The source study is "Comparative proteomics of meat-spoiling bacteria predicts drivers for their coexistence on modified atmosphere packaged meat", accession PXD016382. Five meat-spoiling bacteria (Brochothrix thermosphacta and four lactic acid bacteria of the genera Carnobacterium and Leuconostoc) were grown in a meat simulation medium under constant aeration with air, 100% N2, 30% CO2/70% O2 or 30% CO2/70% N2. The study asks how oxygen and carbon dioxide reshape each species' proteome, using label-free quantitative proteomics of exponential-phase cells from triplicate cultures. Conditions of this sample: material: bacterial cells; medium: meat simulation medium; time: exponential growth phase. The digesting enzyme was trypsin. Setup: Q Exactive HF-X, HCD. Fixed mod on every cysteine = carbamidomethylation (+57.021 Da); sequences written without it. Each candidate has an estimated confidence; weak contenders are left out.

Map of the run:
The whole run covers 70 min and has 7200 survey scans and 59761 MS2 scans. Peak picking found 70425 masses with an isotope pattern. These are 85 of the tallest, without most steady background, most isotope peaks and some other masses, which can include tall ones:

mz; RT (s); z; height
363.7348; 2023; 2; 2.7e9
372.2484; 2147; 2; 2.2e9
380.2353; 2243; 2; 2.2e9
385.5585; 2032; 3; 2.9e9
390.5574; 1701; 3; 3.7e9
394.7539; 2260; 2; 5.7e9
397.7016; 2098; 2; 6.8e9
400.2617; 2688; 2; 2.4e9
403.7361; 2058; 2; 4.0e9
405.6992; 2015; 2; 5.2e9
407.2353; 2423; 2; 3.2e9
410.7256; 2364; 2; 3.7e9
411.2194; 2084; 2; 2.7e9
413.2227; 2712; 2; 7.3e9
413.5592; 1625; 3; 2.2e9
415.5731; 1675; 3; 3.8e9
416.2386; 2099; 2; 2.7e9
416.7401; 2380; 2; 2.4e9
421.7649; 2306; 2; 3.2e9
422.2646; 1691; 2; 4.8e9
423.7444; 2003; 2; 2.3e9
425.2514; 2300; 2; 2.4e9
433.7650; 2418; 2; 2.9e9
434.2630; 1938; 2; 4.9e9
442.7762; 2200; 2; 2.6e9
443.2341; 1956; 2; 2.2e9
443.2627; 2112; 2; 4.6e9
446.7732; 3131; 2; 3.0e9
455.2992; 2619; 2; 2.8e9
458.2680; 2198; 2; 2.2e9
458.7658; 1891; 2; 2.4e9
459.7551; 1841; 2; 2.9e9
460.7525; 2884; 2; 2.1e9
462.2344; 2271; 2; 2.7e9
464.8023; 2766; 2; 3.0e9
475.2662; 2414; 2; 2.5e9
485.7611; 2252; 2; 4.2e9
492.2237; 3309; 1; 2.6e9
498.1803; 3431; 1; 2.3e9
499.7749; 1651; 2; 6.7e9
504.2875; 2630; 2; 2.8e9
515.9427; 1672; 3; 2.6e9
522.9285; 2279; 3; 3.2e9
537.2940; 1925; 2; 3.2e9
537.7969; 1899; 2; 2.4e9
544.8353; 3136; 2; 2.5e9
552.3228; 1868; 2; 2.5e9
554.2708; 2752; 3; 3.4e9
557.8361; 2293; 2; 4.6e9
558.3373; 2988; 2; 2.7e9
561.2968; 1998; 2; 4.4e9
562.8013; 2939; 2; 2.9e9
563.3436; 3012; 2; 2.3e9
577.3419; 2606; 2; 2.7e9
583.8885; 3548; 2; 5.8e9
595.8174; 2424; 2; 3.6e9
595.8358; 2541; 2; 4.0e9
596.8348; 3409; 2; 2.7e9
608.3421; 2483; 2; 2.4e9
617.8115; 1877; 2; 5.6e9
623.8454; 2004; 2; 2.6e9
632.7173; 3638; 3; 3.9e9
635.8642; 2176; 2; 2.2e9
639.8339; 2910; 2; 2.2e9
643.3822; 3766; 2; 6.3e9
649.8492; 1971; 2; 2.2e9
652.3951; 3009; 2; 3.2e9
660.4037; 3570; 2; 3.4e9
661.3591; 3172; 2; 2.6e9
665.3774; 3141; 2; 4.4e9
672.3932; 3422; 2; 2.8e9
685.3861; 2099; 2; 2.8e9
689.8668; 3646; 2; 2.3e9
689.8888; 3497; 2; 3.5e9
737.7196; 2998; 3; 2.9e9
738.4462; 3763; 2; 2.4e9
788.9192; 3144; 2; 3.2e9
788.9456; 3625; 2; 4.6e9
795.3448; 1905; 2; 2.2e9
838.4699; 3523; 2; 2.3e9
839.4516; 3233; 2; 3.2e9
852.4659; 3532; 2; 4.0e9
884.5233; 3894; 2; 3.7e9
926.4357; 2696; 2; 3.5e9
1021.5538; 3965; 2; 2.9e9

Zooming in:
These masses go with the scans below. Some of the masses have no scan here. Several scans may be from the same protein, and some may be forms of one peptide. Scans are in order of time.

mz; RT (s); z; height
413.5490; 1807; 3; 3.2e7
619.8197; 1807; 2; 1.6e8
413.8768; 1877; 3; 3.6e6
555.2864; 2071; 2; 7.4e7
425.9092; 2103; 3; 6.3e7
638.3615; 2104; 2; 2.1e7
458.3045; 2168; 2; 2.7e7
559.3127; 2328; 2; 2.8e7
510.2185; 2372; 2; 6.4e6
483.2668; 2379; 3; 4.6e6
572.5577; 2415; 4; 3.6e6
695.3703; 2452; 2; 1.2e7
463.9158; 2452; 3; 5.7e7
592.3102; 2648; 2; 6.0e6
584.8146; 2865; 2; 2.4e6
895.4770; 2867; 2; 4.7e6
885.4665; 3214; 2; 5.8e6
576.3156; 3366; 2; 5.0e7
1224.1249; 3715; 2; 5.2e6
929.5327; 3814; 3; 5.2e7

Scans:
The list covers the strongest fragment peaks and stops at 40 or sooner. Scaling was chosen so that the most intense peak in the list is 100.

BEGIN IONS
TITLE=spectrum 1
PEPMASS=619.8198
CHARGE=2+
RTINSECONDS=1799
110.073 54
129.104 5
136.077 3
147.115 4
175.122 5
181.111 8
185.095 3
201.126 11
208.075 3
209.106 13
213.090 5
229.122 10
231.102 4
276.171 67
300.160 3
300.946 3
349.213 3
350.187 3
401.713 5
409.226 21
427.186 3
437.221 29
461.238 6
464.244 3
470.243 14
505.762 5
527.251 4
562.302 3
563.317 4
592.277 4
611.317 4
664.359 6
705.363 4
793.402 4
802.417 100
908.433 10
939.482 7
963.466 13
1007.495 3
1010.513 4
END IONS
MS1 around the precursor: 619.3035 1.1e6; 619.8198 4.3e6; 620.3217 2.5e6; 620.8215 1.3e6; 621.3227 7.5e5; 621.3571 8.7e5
Fragment assignments:
175.122 y1 +R
276.171 y2 +T
592.277 y5 +NSD
705.363 y6 +I
802.417 y7 +P
401.713 y7 2+
939.482 y8 +H
470.243 y8 2+
1010.513 y9 +A
505.762 y9 2+
562.302 y10 2+ +I
229.122 b2 +DI
300.160 b3 +A
437.221 b4 +H
963.466 b9
461.238 y8-H2O 2+
201.126 a2
409.226 a4
181.111 int. AH-CO
209.106 int. AH
527.251 int. PINSD
110.073 imm. H
Plausible peptides:
* DIAHPINSDTR 99%
Protein: Putative septation protein SpoVG (spoVG, A0A2X0PUR9)
Likely interfering peptide: ETVDETVDTTK (2+, m/z 619.30): y1 147.115, b2 231.102, y3 349.213, y4 464.244, y6 664.359, y7 793.402, y8 908.433

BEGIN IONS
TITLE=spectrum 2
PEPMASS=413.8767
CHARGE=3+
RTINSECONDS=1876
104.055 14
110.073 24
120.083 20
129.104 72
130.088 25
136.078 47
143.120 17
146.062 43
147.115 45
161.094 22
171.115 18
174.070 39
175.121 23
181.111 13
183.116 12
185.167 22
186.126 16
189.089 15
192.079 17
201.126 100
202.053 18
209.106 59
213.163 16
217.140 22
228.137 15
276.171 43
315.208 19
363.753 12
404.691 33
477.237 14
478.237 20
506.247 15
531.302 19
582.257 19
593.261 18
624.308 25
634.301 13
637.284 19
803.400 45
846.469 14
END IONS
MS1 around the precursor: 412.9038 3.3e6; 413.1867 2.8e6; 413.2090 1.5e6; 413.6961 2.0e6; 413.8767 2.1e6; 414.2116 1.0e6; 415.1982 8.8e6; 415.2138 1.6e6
Against scan 1, the neutral mass is about 0.98 Da heavier. Shared peaks include that scan's y1 and y2. Shifted by that mass: scan 1's y5 to 593.261, y7 to 803.400.
Fragment assignments:
175.121 y1 +R
276.171 y2 +T
478.237 y4 +SD
593.261 y5 +N(deam)
803.400 y7 +PI
201.126 a2
110.073 imm. H
Plausible peptides:
* DIAHPIN(deam)SDTR 99%
Protein: Putative septation protein SpoVG (spoVG, A0A2X0PUR9)

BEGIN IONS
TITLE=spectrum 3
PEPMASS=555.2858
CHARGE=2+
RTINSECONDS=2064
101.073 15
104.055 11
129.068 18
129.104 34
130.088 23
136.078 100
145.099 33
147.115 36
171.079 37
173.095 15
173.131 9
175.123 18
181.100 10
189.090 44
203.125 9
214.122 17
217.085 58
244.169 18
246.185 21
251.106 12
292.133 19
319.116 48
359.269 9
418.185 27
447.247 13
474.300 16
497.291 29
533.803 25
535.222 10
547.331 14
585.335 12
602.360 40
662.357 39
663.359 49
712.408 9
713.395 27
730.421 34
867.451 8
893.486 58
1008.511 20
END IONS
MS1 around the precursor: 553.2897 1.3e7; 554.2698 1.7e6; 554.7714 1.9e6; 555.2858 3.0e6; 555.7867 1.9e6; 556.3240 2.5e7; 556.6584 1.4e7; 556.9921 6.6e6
Fragment assignments:
147.115 y1 +K
246.185 y2 +V
359.269 y3 +I
474.300 y4 +D
602.360 y5 +Q
730.421 y6 +Q
893.486 y7 +Y
447.247 y7 2+
1008.511 y8 +D
217.085 b2 +TD
129.104 y1-H2O
130.088 y1-NH3
585.335 y5-NH3
712.408 y6-H2O
713.395 y6-NH3
189.090 a2
292.133 int. YQ
535.222 int. DYQQ
101.073 imm. Q
136.078 imm. Y
Plausible peptides:
* TDYQQDIVK 99%
Protein: Adenine deaminase (adeC, A0A2X0QK77)

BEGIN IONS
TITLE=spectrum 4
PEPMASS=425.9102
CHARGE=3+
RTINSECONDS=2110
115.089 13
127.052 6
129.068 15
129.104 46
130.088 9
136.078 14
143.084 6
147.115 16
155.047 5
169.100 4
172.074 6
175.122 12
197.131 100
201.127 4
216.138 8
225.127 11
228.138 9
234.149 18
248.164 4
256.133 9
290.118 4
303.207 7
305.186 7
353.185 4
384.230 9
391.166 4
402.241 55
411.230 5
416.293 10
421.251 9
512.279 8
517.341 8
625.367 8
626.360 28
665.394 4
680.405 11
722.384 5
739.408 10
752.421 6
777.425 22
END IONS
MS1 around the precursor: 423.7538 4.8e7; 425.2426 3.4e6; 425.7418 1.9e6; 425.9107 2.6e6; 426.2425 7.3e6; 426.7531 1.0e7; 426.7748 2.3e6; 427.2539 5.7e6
Fragment assignments:
147.115 y1 +K
777.425 y6
143.084 b2 +AA
130.088 y1-NH3
353.185 b4-H2O
115.089 a2
136.078 imm. Y
Plausible peptides:
* AADLKPLYQEK 90%
Protein: Adenine deaminase (adeC, A0A2X0QK77)

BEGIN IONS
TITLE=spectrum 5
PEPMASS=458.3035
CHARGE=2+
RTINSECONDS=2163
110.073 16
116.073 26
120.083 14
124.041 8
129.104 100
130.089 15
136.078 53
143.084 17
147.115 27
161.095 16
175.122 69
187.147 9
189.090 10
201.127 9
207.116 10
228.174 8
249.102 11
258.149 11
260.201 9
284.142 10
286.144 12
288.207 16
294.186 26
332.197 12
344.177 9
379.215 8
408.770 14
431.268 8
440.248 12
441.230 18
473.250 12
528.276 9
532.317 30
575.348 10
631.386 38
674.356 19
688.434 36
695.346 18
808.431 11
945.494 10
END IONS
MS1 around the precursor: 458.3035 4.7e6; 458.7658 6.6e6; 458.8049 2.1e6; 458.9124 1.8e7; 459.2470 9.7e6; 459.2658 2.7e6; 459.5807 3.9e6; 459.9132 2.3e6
Fragment assignments:
147.115 y1 +K
260.201 y2 +I
575.348 y5 +DTV
688.434 y6 +I
408.770 y7 2+ +K
228.174 b2 +VK
129.104 y1-H2O
130.089 y1-NH3
Plausible peptides:
* VKIDTVIK 99%
Protein: Adenine deaminase (adeC, A0A2X0QK77)

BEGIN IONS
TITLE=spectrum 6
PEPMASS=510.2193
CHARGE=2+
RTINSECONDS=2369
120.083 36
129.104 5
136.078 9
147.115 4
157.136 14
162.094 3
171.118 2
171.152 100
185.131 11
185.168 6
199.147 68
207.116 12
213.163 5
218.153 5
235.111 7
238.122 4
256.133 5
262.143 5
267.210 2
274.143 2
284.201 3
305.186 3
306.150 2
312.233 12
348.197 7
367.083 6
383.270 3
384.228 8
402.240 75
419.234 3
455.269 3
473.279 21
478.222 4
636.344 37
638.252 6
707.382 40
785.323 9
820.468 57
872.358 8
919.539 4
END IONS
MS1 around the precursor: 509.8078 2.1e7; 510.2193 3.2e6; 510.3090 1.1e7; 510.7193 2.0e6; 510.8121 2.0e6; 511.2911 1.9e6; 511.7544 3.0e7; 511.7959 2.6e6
Fragment assignments:
147.115 y1 +K
262.143 y2 +D
478.222 y4 +TD
638.252 y5 +C
785.323 y6 +F
872.358 y7 +S
235.111 b2 +FS
129.104 y1-H2O
207.116 a2
120.083 imm. F
Plausible peptides:
* FSFCTDDK 90%
Protein: Adenine deaminase (adeC, A0A2X0QK77)

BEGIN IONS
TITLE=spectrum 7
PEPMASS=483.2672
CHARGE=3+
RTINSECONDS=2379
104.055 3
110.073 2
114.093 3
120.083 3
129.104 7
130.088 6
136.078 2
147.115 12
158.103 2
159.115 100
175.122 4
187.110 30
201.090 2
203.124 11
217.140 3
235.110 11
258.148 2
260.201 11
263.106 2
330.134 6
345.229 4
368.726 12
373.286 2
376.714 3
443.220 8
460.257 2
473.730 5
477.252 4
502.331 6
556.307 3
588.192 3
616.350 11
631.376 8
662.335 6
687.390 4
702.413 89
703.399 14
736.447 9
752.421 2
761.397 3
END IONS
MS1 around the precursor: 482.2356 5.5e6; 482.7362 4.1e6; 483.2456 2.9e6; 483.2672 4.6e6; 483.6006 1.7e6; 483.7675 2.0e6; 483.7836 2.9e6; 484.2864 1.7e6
Fragment assignments:
175.122 y1 +R
345.229 y3 +GI
460.257 y4 +D
616.350 y6 +GV
687.390 y7 +A
477.252 b4
662.335 b6 +AN
761.397 b7 +V
110.073 imm. H
Plausible peptides:
* PHEIANVAGVDGIR 90%
Protein: Adenine deaminase (adeC, A0A2X0QK77)

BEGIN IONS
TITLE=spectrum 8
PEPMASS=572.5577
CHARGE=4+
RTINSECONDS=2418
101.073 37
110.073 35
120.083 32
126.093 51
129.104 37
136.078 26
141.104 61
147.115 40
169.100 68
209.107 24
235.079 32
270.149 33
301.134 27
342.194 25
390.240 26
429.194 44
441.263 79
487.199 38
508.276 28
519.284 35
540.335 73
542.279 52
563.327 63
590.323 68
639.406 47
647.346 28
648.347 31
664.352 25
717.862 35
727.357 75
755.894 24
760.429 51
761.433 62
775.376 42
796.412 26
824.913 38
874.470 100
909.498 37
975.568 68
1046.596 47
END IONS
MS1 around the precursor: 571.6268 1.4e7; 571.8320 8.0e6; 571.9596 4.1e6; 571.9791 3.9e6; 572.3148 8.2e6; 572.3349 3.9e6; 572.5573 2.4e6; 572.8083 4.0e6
Fragment assignments:
147.115 y1 +K
664.352 y5
717.862 y12 2+
775.376 y13 2+ +D
824.913 y14 2+ +V
342.194 b3 +RGQ
441.263 b4 +V
540.335 b5 +V
639.406 b6 +V
755.894 b14 2+
129.104 y1-H2O
647.346 b12-NH3 2+
101.073 imm. Q
120.083 imm. F
Plausible peptides:
* RGQVVVVDGERDEALFNQQK 90%
Protein: Adenine deaminase (adeC, A0A2X0QK77)

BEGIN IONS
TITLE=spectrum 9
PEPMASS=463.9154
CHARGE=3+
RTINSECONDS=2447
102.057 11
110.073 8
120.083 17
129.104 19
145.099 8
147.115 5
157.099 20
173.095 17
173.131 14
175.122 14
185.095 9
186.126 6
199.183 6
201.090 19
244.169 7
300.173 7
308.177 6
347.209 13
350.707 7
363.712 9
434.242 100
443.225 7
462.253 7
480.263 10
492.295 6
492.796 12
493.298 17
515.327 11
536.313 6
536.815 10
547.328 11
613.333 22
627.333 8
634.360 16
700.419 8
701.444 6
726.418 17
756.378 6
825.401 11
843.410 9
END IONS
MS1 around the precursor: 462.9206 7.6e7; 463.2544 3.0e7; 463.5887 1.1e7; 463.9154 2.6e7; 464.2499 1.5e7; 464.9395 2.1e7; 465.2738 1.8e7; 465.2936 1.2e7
Fragment assignments:
175.122 y1 +R
347.209 y3 +TA
434.242 y4 +S
547.328 y5 +I
634.360 y6 +S
308.177 b3 +GLH
480.263 b5 +TA
627.333 b6 +F
756.378 b7 +E
843.410 b8 +S
462.253 b5-H2O
825.401 b8-H2O
145.099 int. TA-CO
173.095 int. TA
102.057 imm. E
110.073 imm. H
120.083 imm. F
Plausible peptides:
* GLHTAFESISTAR 99%
Protein: Adenine deaminase (adeC, A0A2X0QK77)

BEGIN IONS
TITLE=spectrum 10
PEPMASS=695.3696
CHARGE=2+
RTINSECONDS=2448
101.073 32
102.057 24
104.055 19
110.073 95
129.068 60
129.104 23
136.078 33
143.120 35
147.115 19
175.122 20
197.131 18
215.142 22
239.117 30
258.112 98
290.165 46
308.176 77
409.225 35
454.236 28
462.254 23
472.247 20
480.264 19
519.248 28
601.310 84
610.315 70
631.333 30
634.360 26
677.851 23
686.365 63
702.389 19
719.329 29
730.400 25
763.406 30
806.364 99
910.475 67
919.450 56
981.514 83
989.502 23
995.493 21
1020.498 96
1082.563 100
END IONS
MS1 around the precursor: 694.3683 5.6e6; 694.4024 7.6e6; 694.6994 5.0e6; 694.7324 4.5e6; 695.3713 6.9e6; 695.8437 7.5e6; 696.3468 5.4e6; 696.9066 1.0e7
Same neutral mass as scan 9, in a different charge state and at about the same time. Shared peaks include that scan's b3, b5, y1 and y6.
Fragment assignments:
175.122 y1 +R
634.360 y6
763.406 y7 +E
910.475 y8 +F
981.514 y9 +A
1082.563 y10 +T
610.315 y11 2+ +H
308.176 b3 +GLH
409.225 b4 +T
480.264 b5 +A
601.310 y11-H2O 2+
290.165 b3-H2O
462.254 b5-H2O
143.120 a2
686.365 precursor-H2O 2+
239.117 int. HT
102.057 imm. E
110.073 imm. H
Plausible peptides:
* GLHTAFESISTAR 99%
Protein: Adenine deaminase (adeC, A0A2X0QK77)
Likely interfering peptide: GAEITISAEGADEK (2+, m/z 695.85): b2 129.068, y1 147.115, b3 258.112, b5 472.247, y5 519.248, y7 719.329, y8 806.364, y9 919.450, y10 1020.498

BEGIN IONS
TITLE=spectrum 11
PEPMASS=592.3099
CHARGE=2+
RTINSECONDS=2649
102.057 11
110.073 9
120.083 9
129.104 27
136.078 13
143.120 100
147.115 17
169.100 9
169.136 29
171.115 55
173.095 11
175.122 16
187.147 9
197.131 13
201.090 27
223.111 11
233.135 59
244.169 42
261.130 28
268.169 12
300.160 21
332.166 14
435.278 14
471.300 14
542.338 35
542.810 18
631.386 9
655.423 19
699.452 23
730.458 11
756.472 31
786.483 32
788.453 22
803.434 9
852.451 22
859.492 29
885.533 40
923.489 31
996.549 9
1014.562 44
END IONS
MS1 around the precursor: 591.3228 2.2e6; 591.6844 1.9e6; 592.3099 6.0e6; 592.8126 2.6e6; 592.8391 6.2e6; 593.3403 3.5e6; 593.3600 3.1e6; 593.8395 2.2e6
Fragment assignments:
175.122 y1 +R
435.278 y3 +FI
852.451 y7
923.489 y8 +A
261.130 b2 +M(ox)L
332.166 b3 +A
788.453 y7-CH4SO
859.492 y8-CH4SO
197.131 b2-CH4SO
268.169 b3-CH4SO
233.135 a2
120.083 imm. F
Plausible peptides:
* M(ox)LAGM(ox)NVFIR 90%
Protein: Adenine deaminase (adeC, A0A2X0QK77)

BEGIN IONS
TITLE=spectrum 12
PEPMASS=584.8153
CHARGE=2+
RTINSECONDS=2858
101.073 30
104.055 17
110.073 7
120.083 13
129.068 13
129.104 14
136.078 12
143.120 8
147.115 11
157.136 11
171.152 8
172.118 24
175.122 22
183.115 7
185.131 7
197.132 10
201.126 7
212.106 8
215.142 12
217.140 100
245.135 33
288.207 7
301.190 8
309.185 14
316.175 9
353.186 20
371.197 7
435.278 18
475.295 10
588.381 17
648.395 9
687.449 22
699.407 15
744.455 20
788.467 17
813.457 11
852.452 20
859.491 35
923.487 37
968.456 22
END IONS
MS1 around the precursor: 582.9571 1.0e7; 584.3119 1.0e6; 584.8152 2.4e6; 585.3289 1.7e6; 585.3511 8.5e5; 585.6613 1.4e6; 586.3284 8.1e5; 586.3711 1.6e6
Fragment assignments:
175.122 y1 +R
288.207 y2 +I
435.278 y3 +F
648.395 y5 +NV
852.452 y7 +GM(ox)
923.487 y8 +A
245.135 b2 +ML
316.175 b3 +A
859.491 y8-CH4SO
217.140 a2
101.073 int. AG-CO
129.068 int. AG
157.136 int. LA-CO
185.131 int. LA
104.055 imm. M
120.083 imm. F
Plausible peptides:
* MLAGM(ox)NVFIR picked at isotope +1 99%
Protein: Adenine deaminase (adeC, A0A2X0QK77)

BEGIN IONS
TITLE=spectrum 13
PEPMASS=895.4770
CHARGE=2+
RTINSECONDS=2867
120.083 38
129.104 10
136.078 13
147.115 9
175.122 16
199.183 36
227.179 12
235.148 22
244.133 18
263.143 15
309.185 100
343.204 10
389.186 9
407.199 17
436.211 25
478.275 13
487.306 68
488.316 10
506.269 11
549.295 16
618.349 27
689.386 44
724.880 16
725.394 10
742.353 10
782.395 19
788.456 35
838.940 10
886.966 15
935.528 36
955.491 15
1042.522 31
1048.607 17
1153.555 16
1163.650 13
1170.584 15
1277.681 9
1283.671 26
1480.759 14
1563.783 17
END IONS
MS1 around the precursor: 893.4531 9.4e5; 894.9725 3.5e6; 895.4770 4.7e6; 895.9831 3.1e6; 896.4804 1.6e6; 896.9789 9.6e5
Fragment assignments:
175.122 y1 +R
487.306 y4 +PSK
618.349 y5 +M
689.386 y6 +A
788.456 y7 +V
935.528 y8 +F
1048.607 y9 +L
1163.650 y10 +D
1277.681 y11 +N
724.880 y13 2+ +GN
1563.783 y14 +D
782.395 y14 2+
838.940 y15 2+ +I
227.179 b2 +II
742.353 b7
199.183 a2
886.966 precursor-NH3 2+
120.083 imm. F
Plausible peptides:
* IIDGNNDLFVAMPSKR 99%
Protein: Putative septation protein SpoVG (spoVG, A0A2X0PUR9)

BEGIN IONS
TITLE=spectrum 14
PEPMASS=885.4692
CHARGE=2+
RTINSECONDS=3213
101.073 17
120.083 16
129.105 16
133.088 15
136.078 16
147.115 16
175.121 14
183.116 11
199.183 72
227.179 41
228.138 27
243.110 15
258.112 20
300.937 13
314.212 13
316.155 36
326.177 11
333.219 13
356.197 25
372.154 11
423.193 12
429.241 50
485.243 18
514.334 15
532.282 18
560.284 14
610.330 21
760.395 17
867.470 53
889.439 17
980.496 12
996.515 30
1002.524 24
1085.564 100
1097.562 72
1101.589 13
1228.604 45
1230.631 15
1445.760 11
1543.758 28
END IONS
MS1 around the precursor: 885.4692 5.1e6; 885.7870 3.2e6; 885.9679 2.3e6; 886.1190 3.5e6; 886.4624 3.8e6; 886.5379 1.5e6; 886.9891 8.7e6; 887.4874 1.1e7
Fragment assignments:
147.115 y1 +K
333.219 y3 +SV
610.330 y5 +NY
867.470 y8 +GSI
996.515 y9 +E
1097.562 y10 +T
1228.604 y11 +M
1543.758 y14 +SDL
227.179 b2 +LI
314.212 b3 +S
429.241 b4 +D
129.105 y1-H2O
199.183 a2
228.138 int. IN
316.155 int. ISD
136.078 imm. Y
Plausible peptides:
* LISDLMTEGSINYSVK 99%
Protein: Adenine deaminase (adeC, A0A2X0QK77)

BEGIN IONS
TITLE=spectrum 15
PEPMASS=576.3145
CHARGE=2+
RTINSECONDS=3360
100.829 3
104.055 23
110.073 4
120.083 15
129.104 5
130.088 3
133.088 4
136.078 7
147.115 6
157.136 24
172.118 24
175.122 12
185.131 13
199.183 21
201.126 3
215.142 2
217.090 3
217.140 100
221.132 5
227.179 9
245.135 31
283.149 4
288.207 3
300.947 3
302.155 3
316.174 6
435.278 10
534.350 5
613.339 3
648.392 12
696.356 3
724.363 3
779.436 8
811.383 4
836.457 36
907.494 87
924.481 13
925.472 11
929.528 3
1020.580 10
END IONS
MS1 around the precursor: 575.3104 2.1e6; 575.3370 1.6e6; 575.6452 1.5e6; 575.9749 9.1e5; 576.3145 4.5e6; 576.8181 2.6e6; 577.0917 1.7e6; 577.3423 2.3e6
Fragment assignments:
175.122 y1 +R
288.207 y2 +I
435.278 y3 +F
534.350 y4 +V
648.392 y5 +N
779.436 y6 +M
836.457 y7 +G
907.494 y8 +A
1020.580 y9 +L
245.135 b2 +ML
316.174 b3 +A
217.140 a2
157.136 int. LA-CO
185.131 int. LA
104.055 imm. M
120.083 imm. F
Plausible peptides:
* MLAGMNVFIR 99%
Protein: Adenine deaminase (adeC, A0A2X0QK77)

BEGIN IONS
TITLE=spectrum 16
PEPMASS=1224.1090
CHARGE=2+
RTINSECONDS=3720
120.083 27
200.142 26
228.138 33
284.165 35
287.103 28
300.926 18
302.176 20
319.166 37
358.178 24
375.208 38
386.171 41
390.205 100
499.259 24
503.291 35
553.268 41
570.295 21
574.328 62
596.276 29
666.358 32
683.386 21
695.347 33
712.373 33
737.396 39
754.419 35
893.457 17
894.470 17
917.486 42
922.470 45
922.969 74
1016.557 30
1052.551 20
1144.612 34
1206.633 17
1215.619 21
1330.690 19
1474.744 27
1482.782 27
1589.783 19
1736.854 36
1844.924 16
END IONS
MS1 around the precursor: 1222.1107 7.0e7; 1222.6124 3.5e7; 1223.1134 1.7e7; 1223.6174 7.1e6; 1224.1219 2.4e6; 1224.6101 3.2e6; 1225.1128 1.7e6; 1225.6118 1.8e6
Fragment assignments:
319.166 y3 +GDK
390.205 y4 +A
503.291 y5 +I
574.328 y6 +A
1144.612 y11
1330.690 y12 +W
1474.744 y14 +GS
1589.783 y15 +D
1736.854 y16 +F
1215.619 precursor-NH3 2+
120.083 imm. F
Plausible peptides:
* NGNVLNVFDGSWSQQNIAIAGDK 90%
Protein: Adenine deaminase (adeC, A0A2X0QK77)

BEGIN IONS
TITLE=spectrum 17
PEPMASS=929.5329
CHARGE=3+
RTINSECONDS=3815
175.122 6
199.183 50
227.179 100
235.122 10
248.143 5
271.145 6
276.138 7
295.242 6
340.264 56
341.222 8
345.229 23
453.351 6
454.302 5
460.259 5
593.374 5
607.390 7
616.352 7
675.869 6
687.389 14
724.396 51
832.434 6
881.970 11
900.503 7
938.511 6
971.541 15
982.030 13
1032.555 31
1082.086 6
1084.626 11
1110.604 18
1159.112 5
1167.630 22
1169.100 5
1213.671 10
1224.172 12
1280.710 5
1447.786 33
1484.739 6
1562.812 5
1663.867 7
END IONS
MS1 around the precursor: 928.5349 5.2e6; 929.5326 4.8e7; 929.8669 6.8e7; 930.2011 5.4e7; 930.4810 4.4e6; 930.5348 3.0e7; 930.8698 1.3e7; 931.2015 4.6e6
Against scan 7, this peptide measures about 1338.80 Da heavier. Recurring here: that scan's y1, y3, y4, y6 and y7.
Fragment assignments:
175.122 y1 +R
345.229 y3 +GI
460.259 y4 +D
616.352 y6 +GV
687.389 y7 +A
900.503 y9 +NV
971.541 y10 +A
1084.626 y11 +I
1213.671 y12 +E
675.869 y13 2+ +H
1447.786 y14 +P
724.396 y14 2+
1562.812 y15 +D
1663.867 y16 +T
832.434 y16 2+
881.970 y17 2+ +V
938.511 y18 2+ +I
982.030 y19 2+ +S
1032.555 y20 2+ +T
1082.086 y21 2+ +V
1110.604 y22 2+ +G
1167.630 y23 2+ +N
1224.172 y24 2+ +L
1280.710 y25 2+ +L
227.179 b2 +IL
340.264 b3 +L
453.351 b4 +L
1159.112 y23-NH3 2+
607.390 b6-NH3
199.183 a2
235.122 int. PH
271.145 int. NGV
341.222 int. LLN
Plausible peptides:
* ILLLNGVTSIVTDPHEIANVAGVDGIR 99%
Protein: Adenine deaminase (adeC, A0A2X0QK77)

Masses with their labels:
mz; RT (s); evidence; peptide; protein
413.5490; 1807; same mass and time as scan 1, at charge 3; DIAHPINSDTR; spoVG
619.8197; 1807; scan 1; DIAHPINSDTR; spoVG
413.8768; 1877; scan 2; DIAHPIN(deam)SDTR; spoVG
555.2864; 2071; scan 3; TDYQQDIVK; adeC
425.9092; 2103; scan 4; AADLKPLYQEK; adeC
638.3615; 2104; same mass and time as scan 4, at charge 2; AADLKPLYQEK; adeC
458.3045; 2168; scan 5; VKIDTVIK; adeC
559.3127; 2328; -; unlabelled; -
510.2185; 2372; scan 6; FSFCTDDK; adeC
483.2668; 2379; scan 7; PHEIANVAGVDGIR; adeC
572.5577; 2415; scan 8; RGQVVVVDGERDEALFNQQK; adeC
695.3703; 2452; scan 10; GLHTAFESISTAR; adeC
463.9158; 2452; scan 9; GLHTAFESISTAR; adeC
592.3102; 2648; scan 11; M(ox)LAGM(ox)NVFIR; adeC
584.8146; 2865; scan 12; MLAGM(ox)NVFIR picked at isotope +1; adeC
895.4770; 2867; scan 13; IIDGNNDLFVAMPSKR; spoVG
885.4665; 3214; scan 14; LISDLMTEGSINYSVK; adeC
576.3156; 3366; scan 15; MLAGMNVFIR; adeC
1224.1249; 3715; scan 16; NGNVLNVFDGSWSQQNIAIAGDK; adeC
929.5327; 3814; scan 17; ILLLNGVTSIVTDPHEIANVAGVDGIR; adeC

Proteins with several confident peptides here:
- Scans 1, 2 and 13: 2 peptides of Putative septation protein SpoVG (spoVG, A0A2X0PUR9). These scans cover residues 36-51 and 59-69 of its 104 residues.
- Scans 3, 4, 5, 6, 7, 8, 9, 10, 11, 12, 14, 15, 16 and 17: 11 peptides of Adenine deaminase (adeC, A0A2X0QK77). These scans cover residues 27-49, 94-120, 155-165, 236-245, 268-291, 340-367, 421-429 and 527-539 of its 580 residues.